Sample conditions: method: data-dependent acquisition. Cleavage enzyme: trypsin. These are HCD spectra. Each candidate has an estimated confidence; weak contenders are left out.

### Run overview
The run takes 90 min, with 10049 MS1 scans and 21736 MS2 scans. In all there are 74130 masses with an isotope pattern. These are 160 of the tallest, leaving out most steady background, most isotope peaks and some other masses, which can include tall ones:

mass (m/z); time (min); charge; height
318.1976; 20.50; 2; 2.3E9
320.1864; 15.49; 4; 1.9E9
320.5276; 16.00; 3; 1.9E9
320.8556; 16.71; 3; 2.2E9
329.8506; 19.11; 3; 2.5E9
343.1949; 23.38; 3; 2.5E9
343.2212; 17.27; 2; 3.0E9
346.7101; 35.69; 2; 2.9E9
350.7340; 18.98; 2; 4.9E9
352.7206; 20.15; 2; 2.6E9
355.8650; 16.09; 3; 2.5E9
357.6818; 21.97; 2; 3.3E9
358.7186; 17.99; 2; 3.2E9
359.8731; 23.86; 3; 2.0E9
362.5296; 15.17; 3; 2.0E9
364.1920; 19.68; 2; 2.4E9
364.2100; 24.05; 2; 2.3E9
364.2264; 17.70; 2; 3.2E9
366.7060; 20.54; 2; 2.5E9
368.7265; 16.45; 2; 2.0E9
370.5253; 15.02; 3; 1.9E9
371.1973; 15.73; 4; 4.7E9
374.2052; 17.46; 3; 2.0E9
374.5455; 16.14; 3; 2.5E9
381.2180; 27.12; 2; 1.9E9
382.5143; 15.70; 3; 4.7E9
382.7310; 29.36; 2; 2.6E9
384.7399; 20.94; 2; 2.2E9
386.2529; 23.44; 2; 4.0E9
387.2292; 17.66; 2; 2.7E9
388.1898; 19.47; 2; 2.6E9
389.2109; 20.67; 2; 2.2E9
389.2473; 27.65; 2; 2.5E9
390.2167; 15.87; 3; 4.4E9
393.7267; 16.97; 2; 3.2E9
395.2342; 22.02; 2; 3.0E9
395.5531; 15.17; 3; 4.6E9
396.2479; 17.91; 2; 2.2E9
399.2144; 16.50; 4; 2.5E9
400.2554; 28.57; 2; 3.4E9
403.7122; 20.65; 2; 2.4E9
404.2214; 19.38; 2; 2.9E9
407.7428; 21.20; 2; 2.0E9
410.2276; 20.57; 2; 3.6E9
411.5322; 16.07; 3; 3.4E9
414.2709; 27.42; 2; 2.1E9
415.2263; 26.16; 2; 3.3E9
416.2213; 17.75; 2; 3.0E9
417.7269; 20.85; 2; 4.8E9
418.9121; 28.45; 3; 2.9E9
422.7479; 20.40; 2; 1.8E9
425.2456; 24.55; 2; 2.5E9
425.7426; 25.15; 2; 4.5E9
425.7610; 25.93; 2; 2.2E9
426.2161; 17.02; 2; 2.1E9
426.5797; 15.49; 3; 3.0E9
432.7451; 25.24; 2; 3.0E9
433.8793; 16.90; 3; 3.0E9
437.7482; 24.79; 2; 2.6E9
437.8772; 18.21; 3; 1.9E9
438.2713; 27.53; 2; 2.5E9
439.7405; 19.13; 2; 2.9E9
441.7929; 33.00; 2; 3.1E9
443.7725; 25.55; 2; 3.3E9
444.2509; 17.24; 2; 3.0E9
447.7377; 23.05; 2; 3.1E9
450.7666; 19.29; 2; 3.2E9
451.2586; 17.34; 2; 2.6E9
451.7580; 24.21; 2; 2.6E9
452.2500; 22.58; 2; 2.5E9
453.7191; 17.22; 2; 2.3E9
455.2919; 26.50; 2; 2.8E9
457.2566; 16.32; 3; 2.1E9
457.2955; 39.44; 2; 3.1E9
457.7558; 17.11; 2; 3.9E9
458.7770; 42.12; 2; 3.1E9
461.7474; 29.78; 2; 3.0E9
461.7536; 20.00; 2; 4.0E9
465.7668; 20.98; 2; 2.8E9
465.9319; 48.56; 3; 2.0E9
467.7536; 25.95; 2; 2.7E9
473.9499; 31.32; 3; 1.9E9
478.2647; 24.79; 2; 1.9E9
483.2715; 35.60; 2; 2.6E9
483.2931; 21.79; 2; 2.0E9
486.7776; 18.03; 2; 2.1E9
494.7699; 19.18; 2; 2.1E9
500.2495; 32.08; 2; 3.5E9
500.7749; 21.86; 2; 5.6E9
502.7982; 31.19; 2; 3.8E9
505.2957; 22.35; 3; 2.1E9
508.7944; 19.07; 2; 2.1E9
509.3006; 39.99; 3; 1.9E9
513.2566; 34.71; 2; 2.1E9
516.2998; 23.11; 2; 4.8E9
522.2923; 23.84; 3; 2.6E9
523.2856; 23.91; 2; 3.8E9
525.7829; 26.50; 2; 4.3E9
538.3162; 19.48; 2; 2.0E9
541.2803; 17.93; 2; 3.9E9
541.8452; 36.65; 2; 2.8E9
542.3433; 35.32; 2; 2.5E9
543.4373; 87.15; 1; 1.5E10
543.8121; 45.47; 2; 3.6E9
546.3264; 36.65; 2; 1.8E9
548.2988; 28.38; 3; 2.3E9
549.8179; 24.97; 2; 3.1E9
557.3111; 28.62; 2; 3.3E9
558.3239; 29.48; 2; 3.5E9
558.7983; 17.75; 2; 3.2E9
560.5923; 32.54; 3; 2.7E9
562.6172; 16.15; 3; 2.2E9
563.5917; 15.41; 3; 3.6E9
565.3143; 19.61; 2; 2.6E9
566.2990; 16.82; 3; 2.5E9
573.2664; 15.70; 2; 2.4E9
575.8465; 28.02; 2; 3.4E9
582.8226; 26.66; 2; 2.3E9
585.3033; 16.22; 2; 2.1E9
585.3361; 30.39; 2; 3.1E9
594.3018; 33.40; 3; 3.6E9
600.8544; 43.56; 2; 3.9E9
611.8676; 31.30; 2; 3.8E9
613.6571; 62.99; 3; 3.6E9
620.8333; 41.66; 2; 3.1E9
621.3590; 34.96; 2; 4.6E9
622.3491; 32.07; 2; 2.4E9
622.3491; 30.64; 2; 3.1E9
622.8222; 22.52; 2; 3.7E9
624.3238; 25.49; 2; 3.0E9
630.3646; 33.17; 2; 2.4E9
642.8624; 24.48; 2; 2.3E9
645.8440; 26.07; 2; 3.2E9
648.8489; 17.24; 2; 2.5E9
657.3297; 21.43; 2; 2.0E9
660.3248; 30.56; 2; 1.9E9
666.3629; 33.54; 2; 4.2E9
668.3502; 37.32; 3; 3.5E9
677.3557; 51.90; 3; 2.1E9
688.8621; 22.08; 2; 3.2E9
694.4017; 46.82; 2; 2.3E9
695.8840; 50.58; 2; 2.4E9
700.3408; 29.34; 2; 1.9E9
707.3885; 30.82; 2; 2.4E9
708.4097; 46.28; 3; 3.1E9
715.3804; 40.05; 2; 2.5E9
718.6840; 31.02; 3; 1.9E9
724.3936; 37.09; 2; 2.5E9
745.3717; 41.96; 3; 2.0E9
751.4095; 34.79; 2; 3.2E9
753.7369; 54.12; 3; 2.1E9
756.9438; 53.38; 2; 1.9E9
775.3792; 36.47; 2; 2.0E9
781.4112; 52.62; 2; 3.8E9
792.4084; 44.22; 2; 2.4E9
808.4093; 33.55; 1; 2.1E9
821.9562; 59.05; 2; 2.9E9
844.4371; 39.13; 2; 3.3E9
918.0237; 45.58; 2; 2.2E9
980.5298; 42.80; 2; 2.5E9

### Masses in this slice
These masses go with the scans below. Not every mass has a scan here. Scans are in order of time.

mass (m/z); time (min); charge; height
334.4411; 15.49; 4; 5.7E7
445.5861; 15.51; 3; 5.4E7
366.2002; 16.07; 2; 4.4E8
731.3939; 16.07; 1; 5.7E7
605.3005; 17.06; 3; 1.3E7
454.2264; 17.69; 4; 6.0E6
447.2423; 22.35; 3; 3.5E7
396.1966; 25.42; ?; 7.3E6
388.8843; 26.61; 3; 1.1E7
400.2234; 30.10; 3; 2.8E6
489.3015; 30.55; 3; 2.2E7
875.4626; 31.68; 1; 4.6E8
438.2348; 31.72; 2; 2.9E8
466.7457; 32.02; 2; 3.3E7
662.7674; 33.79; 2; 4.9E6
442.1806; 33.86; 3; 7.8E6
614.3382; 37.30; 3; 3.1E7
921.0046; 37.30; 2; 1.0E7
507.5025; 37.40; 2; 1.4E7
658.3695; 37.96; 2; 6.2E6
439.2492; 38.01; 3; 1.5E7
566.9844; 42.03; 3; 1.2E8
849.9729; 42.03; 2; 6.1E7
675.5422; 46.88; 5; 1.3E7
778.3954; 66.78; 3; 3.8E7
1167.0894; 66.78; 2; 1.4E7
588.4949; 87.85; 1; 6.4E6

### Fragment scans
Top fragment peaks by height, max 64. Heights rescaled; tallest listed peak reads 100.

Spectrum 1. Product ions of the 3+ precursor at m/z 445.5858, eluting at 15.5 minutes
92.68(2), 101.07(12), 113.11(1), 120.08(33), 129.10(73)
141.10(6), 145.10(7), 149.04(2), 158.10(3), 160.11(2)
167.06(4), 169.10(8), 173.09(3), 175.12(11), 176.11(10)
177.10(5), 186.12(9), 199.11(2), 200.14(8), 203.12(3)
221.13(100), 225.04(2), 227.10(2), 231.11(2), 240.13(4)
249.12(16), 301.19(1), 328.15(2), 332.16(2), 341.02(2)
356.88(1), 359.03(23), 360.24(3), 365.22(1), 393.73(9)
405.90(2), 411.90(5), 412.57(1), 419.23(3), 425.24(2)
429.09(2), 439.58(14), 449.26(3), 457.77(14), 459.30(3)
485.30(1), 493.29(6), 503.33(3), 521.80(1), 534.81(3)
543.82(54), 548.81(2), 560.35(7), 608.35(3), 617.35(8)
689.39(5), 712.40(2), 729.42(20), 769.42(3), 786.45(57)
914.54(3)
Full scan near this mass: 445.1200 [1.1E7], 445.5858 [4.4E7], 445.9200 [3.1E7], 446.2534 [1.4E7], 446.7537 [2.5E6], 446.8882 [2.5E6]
Ranking: {"TFTAKPETVK(+57.02)R": "good, 90%"}
Peak identities:
175.12	y1
360.24	y2
459.30	y3
560.35	y4
689.39	y5
786.45	y6
393.73	y6^2
914.54	y7
457.77	y7^2
493.29	y8^2
543.82	y9^2
617.35	y10^2
411.90	y10^3
249.12	b2
769.42	y6-17
449.26	y7-17^2
534.81	y9-18^2
608.35	y10-18^2
231.11	b2-18
332.16	b3-18
221.13	a2
439.58	p-18^3
145.10	TA-28 internal
173.09	TA internal
199.11	PE-28 internal
200.14	AK internal
227.10	PE internal
301.19	TAK internal
328.15	PET internal
120.08	imm. F

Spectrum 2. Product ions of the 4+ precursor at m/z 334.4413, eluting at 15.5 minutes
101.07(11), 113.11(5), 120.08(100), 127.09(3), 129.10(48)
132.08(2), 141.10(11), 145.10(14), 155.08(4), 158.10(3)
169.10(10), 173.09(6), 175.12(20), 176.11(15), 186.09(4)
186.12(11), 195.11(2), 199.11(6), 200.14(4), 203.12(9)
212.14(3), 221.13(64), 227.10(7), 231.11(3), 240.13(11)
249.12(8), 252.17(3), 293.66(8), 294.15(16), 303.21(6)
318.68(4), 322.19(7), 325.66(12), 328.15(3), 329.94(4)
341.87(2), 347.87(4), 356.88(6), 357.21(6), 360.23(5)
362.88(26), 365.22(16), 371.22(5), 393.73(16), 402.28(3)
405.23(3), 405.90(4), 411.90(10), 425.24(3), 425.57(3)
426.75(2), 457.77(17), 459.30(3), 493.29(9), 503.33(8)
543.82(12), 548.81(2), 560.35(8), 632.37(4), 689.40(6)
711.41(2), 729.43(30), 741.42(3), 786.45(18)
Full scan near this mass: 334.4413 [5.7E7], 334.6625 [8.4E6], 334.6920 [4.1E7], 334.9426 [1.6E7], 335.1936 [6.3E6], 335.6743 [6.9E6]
Same neutral mass as scan 1, at another charge and at about the same time. A modification may sit on another residue here, which would move the fragments between the two sites. Recurring here: that scan's b2, y1, y7^2, y8^2, y9^2 and y10^3.
Ranking: {"TFTAK(+57.02)PETVKR": "tentative, 60%", "TFTAKPE(+57.02)TVKR": "speculative, 10%"}
Peak identities for the first candidate:
175.12	y1
303.21	y2
402.28	y3
503.33	y4
252.17	y4^2
632.37	y5
729.43	y6
365.22	y6^2
457.77	y7^2
493.29	y8^2
543.82	y9^2
362.88	y9^3
411.90	y10^3
249.12	b2
711.41	y6-18
231.11	b2-18
221.13	a2
329.94	p-18^4
145.10	TA-28 internal
155.08	TA-18 internal
173.09	TA internal
199.11	PE-28 internal
227.10	PE internal
328.15	PET internal
120.08	imm. F

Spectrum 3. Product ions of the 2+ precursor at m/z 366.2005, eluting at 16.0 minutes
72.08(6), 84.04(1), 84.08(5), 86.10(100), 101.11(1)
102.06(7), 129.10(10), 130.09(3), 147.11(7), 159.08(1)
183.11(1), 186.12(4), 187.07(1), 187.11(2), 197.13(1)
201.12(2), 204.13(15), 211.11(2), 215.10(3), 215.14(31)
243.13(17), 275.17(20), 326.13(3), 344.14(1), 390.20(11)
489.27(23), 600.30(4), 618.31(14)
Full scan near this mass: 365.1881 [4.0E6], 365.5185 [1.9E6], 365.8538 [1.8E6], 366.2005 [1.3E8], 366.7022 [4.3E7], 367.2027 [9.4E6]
Ranking: {"LEVDAGK": "firm, 99%"}
Peak identities:
147.11	y1
204.13	y2
275.17	y3
390.20	y4
489.27	y5
618.31	y6
243.13	b2
129.10	y1-18
130.09	y1-17
186.12	y2-18
187.11	y2-17
600.30	y6-18
215.14	a2
159.08	DA-28 internal
187.07	DA internal
215.10	VD internal
326.13	EVD-18 internal
344.14	EVD internal
72.08	imm. V
84.04	imm. E-18
84.08	imm. K-17
86.10	imm. L/I
101.11	imm. K
102.06	imm. E

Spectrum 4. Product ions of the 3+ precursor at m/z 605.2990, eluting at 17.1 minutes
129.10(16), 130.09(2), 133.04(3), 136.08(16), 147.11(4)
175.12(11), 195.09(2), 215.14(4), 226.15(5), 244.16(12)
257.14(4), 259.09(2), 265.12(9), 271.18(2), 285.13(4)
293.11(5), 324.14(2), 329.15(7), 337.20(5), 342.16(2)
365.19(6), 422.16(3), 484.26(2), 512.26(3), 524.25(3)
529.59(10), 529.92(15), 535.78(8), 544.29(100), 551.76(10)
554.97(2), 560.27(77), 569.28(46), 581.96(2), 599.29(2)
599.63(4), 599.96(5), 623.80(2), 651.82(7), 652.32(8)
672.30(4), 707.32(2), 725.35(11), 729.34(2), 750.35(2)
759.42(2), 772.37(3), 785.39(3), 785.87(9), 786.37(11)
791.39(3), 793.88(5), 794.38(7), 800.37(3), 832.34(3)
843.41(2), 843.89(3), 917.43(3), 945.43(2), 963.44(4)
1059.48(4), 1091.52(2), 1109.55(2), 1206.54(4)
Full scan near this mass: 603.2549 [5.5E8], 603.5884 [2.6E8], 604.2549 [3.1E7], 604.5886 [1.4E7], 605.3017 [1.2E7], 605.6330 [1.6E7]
Ranking: {"AGVHFGHQTRYW(+15.99)NPK": "fair, 70%"}
Peak identities:
147.11	y1
244.16	y2
651.82	y10^2
725.35	y11^2
793.88	y12^2
529.59	y12^3
843.41	y13^2
365.19	b4
512.26	b5
569.28	b6
785.87	b13^2
129.10	y1-18
130.09	y1-17
226.15	y2-18
1091.52	y8-17
917.43	b9-18
337.20	a4
484.26	a5
599.29	p-18^3
599.63	p-17^3
195.09	GH internal
257.14	HF-28 internal
285.13	HF internal
342.16	HFG internal
136.08	imm. Y
529.92	y12^3+i
599.96	p-17^3+i
652.32	y10^2+i
786.37	b13^2+i
794.38	y12^2+i

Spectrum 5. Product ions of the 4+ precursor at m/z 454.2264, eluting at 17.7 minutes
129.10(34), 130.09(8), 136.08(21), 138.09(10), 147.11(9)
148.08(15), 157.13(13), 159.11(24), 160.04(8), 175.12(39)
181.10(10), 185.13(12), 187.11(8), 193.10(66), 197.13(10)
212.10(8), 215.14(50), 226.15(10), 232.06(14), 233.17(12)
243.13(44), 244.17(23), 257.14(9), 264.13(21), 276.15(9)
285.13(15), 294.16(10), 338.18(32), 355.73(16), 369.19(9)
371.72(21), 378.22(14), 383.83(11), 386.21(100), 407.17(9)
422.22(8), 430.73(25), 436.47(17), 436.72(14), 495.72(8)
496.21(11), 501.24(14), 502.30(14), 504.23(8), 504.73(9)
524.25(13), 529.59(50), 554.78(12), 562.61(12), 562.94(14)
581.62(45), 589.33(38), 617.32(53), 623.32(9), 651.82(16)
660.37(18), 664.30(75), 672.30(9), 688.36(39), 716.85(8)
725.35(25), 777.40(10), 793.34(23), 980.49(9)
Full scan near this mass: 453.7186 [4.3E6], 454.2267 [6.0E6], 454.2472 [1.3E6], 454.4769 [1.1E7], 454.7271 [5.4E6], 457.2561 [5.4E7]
Ranking: {"AGVHFGHQTRYW(+15.99)NPK": "fair, 70%"}
Peak identities:
147.11	y1
244.17	y2
980.49	y7
554.78	y8^2
623.32	y9^2
651.82	y10^2
725.35	y11^2
529.59	y12^3
562.61	y13^3
581.62	y14^3
436.47	y14^4
524.25	b13^3
129.10	y1-18
130.09	y1-17
226.15	y2-18
716.85	y11-17^2
136.08	imm. Y
436.72	y14^4+i
562.94	y13^3+i

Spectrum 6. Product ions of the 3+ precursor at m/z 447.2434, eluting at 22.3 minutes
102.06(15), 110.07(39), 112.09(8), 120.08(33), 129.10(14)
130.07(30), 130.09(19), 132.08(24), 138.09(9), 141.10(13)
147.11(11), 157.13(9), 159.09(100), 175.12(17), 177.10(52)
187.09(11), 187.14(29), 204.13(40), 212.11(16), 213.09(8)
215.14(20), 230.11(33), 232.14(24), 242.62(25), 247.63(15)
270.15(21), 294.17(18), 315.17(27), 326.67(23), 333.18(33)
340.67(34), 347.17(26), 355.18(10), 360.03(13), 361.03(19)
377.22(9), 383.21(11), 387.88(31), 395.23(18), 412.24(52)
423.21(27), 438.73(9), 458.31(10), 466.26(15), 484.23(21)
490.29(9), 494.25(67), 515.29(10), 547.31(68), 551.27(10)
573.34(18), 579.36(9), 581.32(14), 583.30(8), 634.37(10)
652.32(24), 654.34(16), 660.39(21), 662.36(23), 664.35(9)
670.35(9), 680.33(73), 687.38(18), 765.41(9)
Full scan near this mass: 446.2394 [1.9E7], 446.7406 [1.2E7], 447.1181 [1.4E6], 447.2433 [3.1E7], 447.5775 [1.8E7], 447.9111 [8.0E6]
Ranking: {"RHEAWITLE(+57.02)K": "fair, 75%"}
Peak identities:
147.11	y1
333.18	y2
547.31	y4
660.39	y5
294.17	b2
423.21	b3
212.11	b3^2
494.25	b4
247.63	b4^2
680.33	b5
340.67	b5^2
129.10	y1-18
130.09	y1-17
315.17	y2-18
438.73	b7-18^2
102.06	imm. E
110.07	imm. H
112.09	imm. R-17
159.09	imm. W

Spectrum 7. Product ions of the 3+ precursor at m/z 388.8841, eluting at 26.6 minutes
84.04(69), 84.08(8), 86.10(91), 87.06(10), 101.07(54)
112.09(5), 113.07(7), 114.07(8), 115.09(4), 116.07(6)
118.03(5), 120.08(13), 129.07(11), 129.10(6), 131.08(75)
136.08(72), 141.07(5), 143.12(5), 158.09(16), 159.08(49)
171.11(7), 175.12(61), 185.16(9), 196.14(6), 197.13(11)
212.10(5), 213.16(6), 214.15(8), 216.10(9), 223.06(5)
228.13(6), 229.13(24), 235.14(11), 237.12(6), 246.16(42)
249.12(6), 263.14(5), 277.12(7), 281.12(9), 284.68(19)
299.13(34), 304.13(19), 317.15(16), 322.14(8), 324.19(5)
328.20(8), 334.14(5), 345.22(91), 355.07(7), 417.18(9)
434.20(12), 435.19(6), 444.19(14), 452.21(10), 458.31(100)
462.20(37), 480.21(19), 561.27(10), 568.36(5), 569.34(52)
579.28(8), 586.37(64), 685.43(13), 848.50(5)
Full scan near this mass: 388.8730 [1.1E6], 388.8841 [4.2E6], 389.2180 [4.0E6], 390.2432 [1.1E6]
Ranking: {"SAGTYVQIVAR": "firm, 99%"}
Peak identities:
175.12	y1
246.16	y2
345.22	y3
458.31	y4
586.37	y5
685.43	y6
848.50	y7
159.08	b2
216.10	b3
317.15	b4
480.21	b5
579.28	b6
158.09	y1-17
229.13	y2-17
328.20	y3-17
569.34	y5-17
141.07	b2-18
299.13	b4-18
462.20	b5-18
561.27	b6-18
131.08	a2
452.21	a5
129.07	AG internal
143.12	VA-28 internal
171.11	VA internal
185.16	IV-28 internal
213.16	IV internal
228.13	VQ internal
235.14	YV-28 internal
263.14	YV internal
304.13	GTY-18 internal
322.14	GTY internal
84.04	imm. Q-17
86.10	imm. L/I
101.07	imm. Q
112.09	imm. R-17
136.08	imm. Y

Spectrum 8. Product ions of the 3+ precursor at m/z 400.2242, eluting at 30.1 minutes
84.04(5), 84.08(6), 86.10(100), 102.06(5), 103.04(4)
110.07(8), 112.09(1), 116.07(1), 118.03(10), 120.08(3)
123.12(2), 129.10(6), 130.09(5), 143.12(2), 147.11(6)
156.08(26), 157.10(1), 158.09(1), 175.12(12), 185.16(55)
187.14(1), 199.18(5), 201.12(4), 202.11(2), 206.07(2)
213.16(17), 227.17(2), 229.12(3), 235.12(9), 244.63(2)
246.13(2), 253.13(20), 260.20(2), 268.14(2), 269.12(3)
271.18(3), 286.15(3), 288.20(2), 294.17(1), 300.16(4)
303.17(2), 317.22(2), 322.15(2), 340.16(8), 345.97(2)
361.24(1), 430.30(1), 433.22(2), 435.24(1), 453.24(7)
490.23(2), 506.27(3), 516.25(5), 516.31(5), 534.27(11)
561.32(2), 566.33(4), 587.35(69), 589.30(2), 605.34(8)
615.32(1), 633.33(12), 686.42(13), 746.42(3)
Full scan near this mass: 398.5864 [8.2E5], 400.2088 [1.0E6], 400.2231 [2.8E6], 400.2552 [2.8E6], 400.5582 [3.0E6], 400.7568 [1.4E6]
Ranking: {"ERFTVLISPH": "firm, 99%"}
Peak identities:
156.08	y1
253.13	y2
340.16	y3
453.24	y4
566.33	y5
286.15	b2
433.22	b3
534.27	b4
633.33	b5
746.42	b6
235.12	y2-18
322.15	y3-18
435.24	y4-18
268.14	b2-18
269.12	b2-17
516.25	b4-18
615.32	b5-18
102.06	a1
506.27	a4
605.34	a5
185.16	VL-28 internal
199.18	LI-28 internal
201.12	TV internal
213.16	VL internal
227.17	LI internal
84.04	imm. E-18
86.10	imm. L/I
110.07	imm. H
112.09	imm. R-17
120.08	imm. F

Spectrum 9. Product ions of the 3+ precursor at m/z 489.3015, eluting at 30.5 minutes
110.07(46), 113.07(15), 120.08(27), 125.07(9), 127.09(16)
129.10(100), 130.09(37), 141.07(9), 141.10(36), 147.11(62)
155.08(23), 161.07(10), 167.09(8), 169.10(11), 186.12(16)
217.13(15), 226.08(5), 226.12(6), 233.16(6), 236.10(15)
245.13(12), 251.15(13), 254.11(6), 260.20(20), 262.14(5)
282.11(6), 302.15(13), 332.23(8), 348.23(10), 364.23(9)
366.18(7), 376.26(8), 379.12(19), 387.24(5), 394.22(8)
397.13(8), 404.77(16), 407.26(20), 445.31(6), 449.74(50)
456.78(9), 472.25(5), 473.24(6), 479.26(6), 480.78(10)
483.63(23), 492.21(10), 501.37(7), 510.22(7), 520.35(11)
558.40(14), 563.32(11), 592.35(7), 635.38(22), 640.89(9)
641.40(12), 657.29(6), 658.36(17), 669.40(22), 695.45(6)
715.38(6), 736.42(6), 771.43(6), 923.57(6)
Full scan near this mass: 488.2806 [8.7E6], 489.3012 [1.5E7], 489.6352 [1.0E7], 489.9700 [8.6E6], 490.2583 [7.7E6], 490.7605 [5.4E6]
Ranking: not identified

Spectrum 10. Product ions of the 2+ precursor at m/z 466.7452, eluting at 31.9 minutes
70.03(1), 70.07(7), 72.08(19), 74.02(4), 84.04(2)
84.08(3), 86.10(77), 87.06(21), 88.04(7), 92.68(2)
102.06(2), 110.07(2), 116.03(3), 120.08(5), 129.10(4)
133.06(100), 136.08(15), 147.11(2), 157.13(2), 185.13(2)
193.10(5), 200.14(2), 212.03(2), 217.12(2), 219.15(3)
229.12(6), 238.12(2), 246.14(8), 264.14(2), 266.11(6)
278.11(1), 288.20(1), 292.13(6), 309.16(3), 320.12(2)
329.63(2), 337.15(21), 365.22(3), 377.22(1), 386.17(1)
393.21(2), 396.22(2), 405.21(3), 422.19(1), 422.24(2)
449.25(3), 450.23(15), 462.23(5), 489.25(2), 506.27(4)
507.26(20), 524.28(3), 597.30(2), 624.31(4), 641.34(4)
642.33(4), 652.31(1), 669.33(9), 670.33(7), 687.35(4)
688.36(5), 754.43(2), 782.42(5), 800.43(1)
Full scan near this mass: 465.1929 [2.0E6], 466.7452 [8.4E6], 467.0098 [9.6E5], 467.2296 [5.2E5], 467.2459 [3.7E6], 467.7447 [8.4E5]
Ranking: none found

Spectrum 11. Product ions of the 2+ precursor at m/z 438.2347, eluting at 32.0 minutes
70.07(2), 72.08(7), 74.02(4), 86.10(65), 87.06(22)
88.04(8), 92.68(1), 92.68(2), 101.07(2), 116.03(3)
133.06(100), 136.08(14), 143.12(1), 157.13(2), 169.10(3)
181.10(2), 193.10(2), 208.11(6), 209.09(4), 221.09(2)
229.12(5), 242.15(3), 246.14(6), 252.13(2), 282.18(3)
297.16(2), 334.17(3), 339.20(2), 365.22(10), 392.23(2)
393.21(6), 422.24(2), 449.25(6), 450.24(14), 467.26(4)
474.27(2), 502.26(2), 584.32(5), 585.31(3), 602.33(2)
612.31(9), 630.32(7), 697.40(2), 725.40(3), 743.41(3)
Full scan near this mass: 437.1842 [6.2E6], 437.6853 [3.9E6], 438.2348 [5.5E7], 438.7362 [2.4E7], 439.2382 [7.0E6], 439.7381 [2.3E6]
Ranking: {"QPALGYLN": "firm, 99%"}
Peak identities:
133.06	y1
246.14	y2
297.16	b3
467.26	b5
630.32	b6
743.41	b7
116.03	y1-17
229.12	y2-17
208.11	b2-18
209.09	b2-17
392.23	b4-18
393.21	b4-17
449.25	b5-18
450.24	b5-17
612.31	b6-18
725.40	b7-18
101.07	a1
602.33	a6
169.10	PA internal
193.10	GY-28 internal
221.09	GY internal
242.15	ALG internal
282.18	PAL internal
334.17	LGY internal
339.20	PALG internal
502.26	PALGY internal
70.07	imm. P
86.10	imm. L/I
87.06	imm. N
136.08	imm. Y

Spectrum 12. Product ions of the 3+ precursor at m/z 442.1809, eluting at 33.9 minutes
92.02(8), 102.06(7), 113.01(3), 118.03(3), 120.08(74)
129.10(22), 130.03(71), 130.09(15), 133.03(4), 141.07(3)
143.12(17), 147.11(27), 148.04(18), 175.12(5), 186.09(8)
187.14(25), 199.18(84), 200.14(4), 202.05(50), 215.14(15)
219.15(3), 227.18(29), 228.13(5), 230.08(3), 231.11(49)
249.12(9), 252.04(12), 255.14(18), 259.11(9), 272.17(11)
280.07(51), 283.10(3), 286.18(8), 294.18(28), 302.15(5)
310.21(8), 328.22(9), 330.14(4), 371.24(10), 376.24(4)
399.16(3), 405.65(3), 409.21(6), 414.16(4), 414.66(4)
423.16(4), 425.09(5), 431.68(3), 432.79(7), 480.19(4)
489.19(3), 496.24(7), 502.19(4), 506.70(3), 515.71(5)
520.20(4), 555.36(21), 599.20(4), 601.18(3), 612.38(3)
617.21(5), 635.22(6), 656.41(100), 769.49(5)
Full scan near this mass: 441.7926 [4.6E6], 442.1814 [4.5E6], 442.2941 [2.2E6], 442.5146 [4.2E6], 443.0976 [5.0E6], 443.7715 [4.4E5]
Ranking: {"EFADNLDSDFK with an aluminium ion in place of three protons (+23.958 Da) (unlocalised)": "good, 90%"}
Peak identities:
147.11	y1
294.18	y2
409.21	y3
496.24	y4
635.22	y5
431.68	y7^2
489.19	y8^2
129.10	y1-18
130.09	y1-17
617.21	y5-18
423.16	y7-17^2
480.19	y8-18^2
515.71	y9-18^2
259.11	b2-18
330.14	b3-18
102.06	a1
249.12	a2
120.08	imm. F

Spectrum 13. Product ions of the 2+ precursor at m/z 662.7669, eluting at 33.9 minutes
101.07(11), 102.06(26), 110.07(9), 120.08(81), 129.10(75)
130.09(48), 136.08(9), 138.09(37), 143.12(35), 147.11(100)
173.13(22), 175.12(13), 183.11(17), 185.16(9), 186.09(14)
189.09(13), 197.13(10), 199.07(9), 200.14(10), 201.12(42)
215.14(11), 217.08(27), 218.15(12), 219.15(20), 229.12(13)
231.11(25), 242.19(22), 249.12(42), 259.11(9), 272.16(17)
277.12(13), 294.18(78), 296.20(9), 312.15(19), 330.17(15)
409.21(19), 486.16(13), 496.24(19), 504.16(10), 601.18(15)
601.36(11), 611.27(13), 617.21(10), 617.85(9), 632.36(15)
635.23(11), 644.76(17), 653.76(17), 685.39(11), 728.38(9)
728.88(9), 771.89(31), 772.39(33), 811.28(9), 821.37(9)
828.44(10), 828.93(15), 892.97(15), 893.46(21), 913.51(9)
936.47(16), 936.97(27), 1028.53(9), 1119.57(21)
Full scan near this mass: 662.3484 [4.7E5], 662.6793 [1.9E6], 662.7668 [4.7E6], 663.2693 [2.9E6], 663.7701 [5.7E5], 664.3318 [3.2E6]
Same neutral mass as scan 12, at another charge and at about the same time. A modification may sit on another residue here, which would move the fragments between the two sites. The peaks in common include that scan's y1, y2, y3 and y4.
Ranking: {"EFADNLDSDFK plus an aluminium ion in place of three protons (+23.958 Da), site not determined": "good, 90%"}
Peak identities:
147.11	y1
294.18	y2
409.21	y3
496.24	y4
611.27	y5
277.12	b2
601.18	b5
129.10	y1-18
130.09	y1-17
821.37	y7-17
259.11	b2-18
811.28	b7-18
102.06	a1
249.12	a2
653.76	p-18^2
120.08	imm. F

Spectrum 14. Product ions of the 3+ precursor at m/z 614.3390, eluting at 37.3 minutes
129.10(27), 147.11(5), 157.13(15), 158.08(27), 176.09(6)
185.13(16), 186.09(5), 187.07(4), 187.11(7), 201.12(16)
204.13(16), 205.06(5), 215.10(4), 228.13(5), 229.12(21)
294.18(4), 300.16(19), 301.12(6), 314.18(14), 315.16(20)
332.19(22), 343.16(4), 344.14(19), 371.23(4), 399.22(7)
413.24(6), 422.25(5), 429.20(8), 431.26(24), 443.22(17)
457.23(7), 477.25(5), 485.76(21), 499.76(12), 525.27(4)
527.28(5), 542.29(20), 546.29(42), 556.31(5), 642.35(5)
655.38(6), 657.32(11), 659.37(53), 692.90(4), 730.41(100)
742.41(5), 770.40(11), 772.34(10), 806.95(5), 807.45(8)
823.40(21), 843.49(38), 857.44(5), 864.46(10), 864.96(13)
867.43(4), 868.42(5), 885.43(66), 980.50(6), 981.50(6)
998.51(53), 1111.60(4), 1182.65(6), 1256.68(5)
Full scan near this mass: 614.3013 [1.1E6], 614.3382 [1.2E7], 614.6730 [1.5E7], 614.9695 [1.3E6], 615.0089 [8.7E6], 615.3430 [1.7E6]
Ranking: {"IDDLKGQDIIALDVQGK": "firm, 99%"}
Peak identities:
147.11	y1
204.13	y2
332.19	y3
431.26	y4
546.29	y5
659.37	y6
730.41	y7
843.49	y8
422.25	y8^2
1256.68	y12
692.90	y13^2
806.95	y15^2
864.46	y16^2
229.12	b2
344.14	b3
457.23	b4
642.35	b6
770.40	b7
885.43	b8
443.22	b8^2
998.51	b9
499.76	b9^2
1111.60	b10
556.31	b10^2
1182.65	b11
129.10	y1-18
187.11	y2-17
314.18	y3-18
315.16	y3-17
867.43	b8-18
980.50	b9-18
981.50	b9-17
201.12	a2
742.41	a7
857.44	a8
157.13	IA-28 internal
185.13	IA internal
186.09	GQ internal
215.10	DV internal
228.13	VQ internal
300.16	ALD internal
301.12	GQD internal
343.16	DVQ internal
399.22	ALDV internal
413.24	DIIA internal
807.45	y15^2+i
864.96	y16^2+i

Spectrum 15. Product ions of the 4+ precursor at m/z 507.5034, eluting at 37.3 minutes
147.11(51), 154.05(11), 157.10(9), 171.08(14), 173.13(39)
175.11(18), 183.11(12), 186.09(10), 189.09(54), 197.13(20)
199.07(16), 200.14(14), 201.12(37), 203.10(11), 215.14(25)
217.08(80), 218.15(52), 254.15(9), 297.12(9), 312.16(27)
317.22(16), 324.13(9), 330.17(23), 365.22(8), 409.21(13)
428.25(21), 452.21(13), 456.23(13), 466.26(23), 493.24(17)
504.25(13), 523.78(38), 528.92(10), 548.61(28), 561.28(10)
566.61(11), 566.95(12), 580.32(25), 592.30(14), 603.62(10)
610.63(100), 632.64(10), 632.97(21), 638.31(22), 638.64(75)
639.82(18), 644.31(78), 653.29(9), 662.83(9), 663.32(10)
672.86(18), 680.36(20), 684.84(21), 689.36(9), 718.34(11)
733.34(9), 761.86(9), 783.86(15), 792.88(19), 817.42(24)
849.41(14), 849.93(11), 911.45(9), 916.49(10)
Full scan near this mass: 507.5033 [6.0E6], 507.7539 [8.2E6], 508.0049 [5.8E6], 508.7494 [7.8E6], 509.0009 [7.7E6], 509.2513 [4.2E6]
Ranking: {"ISELSEGQIDTLRDEVAK plus an aluminium ion in place of three protons (+23.958 Da), site not determined": "good, 90%"}
Peak identities:
147.11	y1
218.15	y2
317.22	y3
561.28	y5
466.26	y8^2
523.78	y9^2
580.32	y10^2
672.86	y12^2
792.88	y14^2
528.92	y14^3
849.41	y15^2
566.61	y15^3
638.64	y17^3
201.12	b2
330.17	b3
200.14	y2-18
428.25	y4-18
783.86	y14-18^2
183.11	b2-18
312.16	b3-18
173.13	a2
566.95	y15^3+i

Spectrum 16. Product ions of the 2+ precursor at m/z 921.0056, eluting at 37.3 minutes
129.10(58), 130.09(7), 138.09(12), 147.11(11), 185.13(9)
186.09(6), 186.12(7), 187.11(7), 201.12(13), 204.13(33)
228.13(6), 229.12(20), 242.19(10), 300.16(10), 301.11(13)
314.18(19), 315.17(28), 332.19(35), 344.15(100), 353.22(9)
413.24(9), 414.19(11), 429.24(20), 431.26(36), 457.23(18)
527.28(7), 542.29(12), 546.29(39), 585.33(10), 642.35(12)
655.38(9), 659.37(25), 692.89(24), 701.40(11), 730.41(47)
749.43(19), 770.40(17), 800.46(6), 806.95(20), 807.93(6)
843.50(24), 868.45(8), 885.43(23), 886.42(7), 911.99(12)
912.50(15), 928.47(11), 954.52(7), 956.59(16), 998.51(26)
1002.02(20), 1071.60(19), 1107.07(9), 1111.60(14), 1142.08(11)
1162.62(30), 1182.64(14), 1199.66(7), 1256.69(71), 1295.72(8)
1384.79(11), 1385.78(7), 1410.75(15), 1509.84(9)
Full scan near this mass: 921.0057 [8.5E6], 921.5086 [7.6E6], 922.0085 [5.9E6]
The same neutral mass as scan 14, at another charge and at about the same time. Shared peaks include that scan's y4, y5, y6, y7, y8, y12, y13^2 and y15^2.
Ranking: {"IDDLKGQDIIALDVQGK": "firm, 99%"}
Peak identities:
147.11	y1
204.13	y2
332.19	y3
431.26	y4
546.29	y5
659.37	y6
730.41	y7
843.50	y8
1071.60	y10
1199.66	y11
1256.69	y12
1384.79	y13
692.89	y13^2
749.43	y14^2
806.95	y15^2
229.12	b2
344.15	b3
457.23	b4
585.33	b5
642.35	b6
770.40	b7
885.43	b8
998.51	b9
1111.60	b10
1182.64	b11
1295.72	b12
1410.75	b13
129.10	y1-18
130.09	y1-17
186.12	y2-18
187.11	y2-17
314.18	y3-18
315.17	y3-17
201.12	a2
429.24	a4
911.99	p-18^2
912.50	p-17^2
185.13	IA internal
186.09	GQ internal
228.13	VQ internal
242.19	LK internal
300.16	ALD internal
301.11	GQD internal
413.24	DIIA internal

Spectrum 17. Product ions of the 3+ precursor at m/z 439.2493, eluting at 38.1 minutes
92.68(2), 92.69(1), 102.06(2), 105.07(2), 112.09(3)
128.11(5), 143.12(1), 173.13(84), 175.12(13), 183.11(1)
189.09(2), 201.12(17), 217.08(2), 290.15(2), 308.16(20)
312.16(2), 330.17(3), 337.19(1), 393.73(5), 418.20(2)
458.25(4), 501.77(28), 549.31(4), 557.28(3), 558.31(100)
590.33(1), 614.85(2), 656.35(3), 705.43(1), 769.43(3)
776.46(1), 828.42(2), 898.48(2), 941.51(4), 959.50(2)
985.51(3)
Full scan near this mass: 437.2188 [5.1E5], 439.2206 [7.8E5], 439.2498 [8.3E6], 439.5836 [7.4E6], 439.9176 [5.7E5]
Ranking: {"SILSELVRQDR": "firm, 99%"}
Peak identities:
175.12	y1
290.15	y2
418.20	y3
337.19	y5^2
393.73	y6^2
458.25	y7^2
501.77	y8^2
558.31	y9^2
614.85	y10^2
201.12	b2
557.28	y4-17
656.35	y5-17
769.43	y6-17
898.48	y7-17
985.51	y8-17
549.31	y9-18^2
183.11	b2-18
173.13	a2
189.09	SE-28 internal
217.08	SE internal
312.16	LSE-18 internal
330.17	LSE internal
102.06	imm. E
112.09	imm. R-17

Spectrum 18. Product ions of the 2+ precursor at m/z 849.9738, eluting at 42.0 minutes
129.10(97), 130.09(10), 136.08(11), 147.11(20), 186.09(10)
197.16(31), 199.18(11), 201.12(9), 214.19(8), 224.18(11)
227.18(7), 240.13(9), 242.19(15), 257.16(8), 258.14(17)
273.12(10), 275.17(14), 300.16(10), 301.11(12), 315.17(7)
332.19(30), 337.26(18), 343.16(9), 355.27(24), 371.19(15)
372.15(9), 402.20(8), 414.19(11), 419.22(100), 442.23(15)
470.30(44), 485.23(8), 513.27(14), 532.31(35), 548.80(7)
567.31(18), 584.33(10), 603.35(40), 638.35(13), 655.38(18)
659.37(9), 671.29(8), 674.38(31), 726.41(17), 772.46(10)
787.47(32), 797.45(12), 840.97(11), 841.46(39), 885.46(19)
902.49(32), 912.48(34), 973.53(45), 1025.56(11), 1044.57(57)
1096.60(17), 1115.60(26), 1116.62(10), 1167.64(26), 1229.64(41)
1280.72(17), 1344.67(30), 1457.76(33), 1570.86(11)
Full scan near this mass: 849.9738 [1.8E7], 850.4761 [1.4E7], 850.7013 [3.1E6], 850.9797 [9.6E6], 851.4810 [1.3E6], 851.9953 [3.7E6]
Ranking: {"KLLDNAAADLAAISGQK": "firm, 99%"}
Peak identities:
147.11	y1
275.17	y2
332.19	y3
419.22	y4
532.31	y5
603.35	y6
674.38	y7
787.47	y8
902.49	y9
973.53	y10
1044.57	y11
1115.60	y12
1229.64	y13
1344.67	y14
1457.76	y15
242.19	b2
355.27	b3
470.30	b4
655.38	b6
726.41	b7
797.45	b8
912.48	b9
1025.56	b10
1096.60	b11
548.80	b11^2
1167.64	b12
584.33	b12^2
1280.72	b13
129.10	y1-18
130.09	y1-17
257.16	y2-18
258.14	y2-17
315.17	y3-17
402.20	y4-17
885.46	y9-17
224.18	b2-18
337.26	b3-18
567.31	b5-17
638.35	b6-17
214.19	a2
840.97	p-18^2
841.46	p-17^2
186.09	NA internal
199.18	LL-28 internal
201.12	IS internal
227.18	LL internal
273.12	SGQ internal
300.16	ADL internal
301.11	DNA internal
343.16	LDN internal
371.19	AADL internal
372.15	DNAA internal

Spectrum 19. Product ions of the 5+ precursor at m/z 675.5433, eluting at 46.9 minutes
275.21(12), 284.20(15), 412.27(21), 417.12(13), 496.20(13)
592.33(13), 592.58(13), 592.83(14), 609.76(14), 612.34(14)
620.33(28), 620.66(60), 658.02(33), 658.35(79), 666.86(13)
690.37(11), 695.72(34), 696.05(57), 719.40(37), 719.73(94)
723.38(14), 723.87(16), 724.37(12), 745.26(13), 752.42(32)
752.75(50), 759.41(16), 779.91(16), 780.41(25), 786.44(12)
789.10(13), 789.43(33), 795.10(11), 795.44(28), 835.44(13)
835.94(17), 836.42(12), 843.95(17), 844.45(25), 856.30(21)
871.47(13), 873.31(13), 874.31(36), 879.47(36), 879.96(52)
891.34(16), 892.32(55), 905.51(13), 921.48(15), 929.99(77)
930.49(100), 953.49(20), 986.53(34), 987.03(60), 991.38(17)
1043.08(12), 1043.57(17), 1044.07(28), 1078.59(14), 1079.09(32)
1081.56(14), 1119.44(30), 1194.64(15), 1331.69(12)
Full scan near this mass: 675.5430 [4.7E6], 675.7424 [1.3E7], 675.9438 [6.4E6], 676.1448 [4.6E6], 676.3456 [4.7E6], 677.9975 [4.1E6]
Ranking: {"(+43.01)-GTNDSGSTEVQVALLTAQINHLQGHFAEHKK": "speculative, 35%"}
Peak identities:
275.21	y2
412.27	y3
612.34	y5
759.41	y6
953.49	y8
1081.56	y9
1194.64	y10
1331.69	y11
723.38	y12^2
779.91	y13^2
843.95	y14^2
879.47	y15^2
929.99	y16^2
620.33	y16^3
986.53	y17^2
658.02	y17^3
1043.08	y18^2
695.72	y18^3
1078.59	y19^2
719.40	y19^3
752.42	y20^3
795.10	y21^3
892.32	b9
991.38	b10
1119.44	b11
835.44	y14-17^2
921.48	y16-17^2
745.26	b8-18
874.31	b9-18
284.20	VAL internal
620.66	y16^3+i
696.05	y18^3+i
719.73	y19^3+i
723.87	y12^2+i
752.75	y20^3+i
780.41	y13^2+i
795.44	y21^3+i
835.94	y14-17^2+i
844.45	y14^2+i
879.96	y15^2+i
930.49	y16^2+i
987.03	y17^2+i
1043.57	y18^2+i
1044.07	y18^2+2i
1079.09	y19^2+i

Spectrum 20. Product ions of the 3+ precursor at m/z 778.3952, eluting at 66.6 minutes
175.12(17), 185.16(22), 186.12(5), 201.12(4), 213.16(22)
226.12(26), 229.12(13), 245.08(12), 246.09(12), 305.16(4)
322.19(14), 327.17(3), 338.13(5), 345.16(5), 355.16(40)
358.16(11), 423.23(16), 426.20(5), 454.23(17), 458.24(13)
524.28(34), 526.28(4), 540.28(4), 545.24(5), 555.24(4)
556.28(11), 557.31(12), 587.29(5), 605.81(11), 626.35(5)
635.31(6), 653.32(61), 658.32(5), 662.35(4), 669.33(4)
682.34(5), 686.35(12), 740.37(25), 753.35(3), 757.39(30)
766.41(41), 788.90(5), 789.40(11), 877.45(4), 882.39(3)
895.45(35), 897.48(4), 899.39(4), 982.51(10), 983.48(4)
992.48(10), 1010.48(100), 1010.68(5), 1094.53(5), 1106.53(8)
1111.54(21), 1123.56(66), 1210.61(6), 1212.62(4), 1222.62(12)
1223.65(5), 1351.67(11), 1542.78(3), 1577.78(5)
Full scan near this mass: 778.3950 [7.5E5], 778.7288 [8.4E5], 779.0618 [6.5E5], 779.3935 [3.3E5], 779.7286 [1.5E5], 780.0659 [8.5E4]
Ranking: {"VLMNVEAPQEVIDELETTFR": "firm, 99%"}
Peak identities:
175.12	y1
322.19	y2
423.23	y3
524.28	y4
653.32	y5
327.17	y5^2
766.41	y6
895.45	y7
1010.48	y8
1123.56	y9
1222.62	y10
1351.67	y11
740.37	y12^2
788.90	y13^2
213.16	b2
458.24	b4
557.31	b5
686.35	b6
757.39	b7
982.51	b9
1111.54	b10
1210.61	b11
305.16	y2-17
635.31	y5-18
877.45	y7-18
992.48	y8-18
1106.53	y9-17
540.28	b5-17
669.33	b6-17
1094.53	b10-17
185.16	a2
201.12	VE-28 internal
226.12	PQ internal
229.12	VE internal
245.08	DE internal
246.09	MN internal
345.16	MNV internal
355.16	PQE internal
358.16	IDE internal
426.20	EAPQ internal
454.23	PQEV internal
682.34	PQEVID internal

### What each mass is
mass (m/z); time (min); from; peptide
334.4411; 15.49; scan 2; TFTAK(+57.02)PETVKR (uncertain)
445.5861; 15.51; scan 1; TFTAKPETVK(+57.02)R
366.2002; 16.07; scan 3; LEVDAGK
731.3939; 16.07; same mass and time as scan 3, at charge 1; LEVDAGK
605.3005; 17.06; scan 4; AGVHFGHQTRYW(+15.99)NPK (uncertain)
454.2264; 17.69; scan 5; AGVHFGHQTRYW(+15.99)NPK (uncertain)
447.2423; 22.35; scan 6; RHEAWITLE(+57.02)K (uncertain)
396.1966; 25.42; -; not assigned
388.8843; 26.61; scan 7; SAGTYVQIVAR
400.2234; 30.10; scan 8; ERFTVLISPH
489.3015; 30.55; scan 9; not assigned
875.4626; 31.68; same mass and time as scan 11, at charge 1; QPALGYLN
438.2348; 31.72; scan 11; QPALGYLN
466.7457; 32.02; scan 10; not assigned
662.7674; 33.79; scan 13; EFADNLDSDFK and an aluminium ion in place of three protons (+23.958 Da), position not fixed by the fragments
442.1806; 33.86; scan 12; EFADNLDSDFK with an aluminium ion in place of three protons (+23.958 Da); the site is not settled
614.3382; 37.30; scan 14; IDDLKGQDIIALDVQGK
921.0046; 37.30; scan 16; IDDLKGQDIIALDVQGK
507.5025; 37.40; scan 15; ISELSEGQIDTLRDEVAK and an aluminium ion in place of three protons (+23.958 Da), position not fixed by the fragments
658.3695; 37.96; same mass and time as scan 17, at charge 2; SILSELVRQDR
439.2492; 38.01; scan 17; SILSELVRQDR
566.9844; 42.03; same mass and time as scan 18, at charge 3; KLLDNAAADLAAISGQK
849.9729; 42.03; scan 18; KLLDNAAADLAAISGQK
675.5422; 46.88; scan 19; (+43.01)-GTNDSGSTEVQVALLTAQINHLQGHFAEHKK (only a guess)
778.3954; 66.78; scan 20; VLMNVEAPQEVIDELETTFR
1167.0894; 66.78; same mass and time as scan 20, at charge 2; VLMNVEAPQEVIDELETTFR
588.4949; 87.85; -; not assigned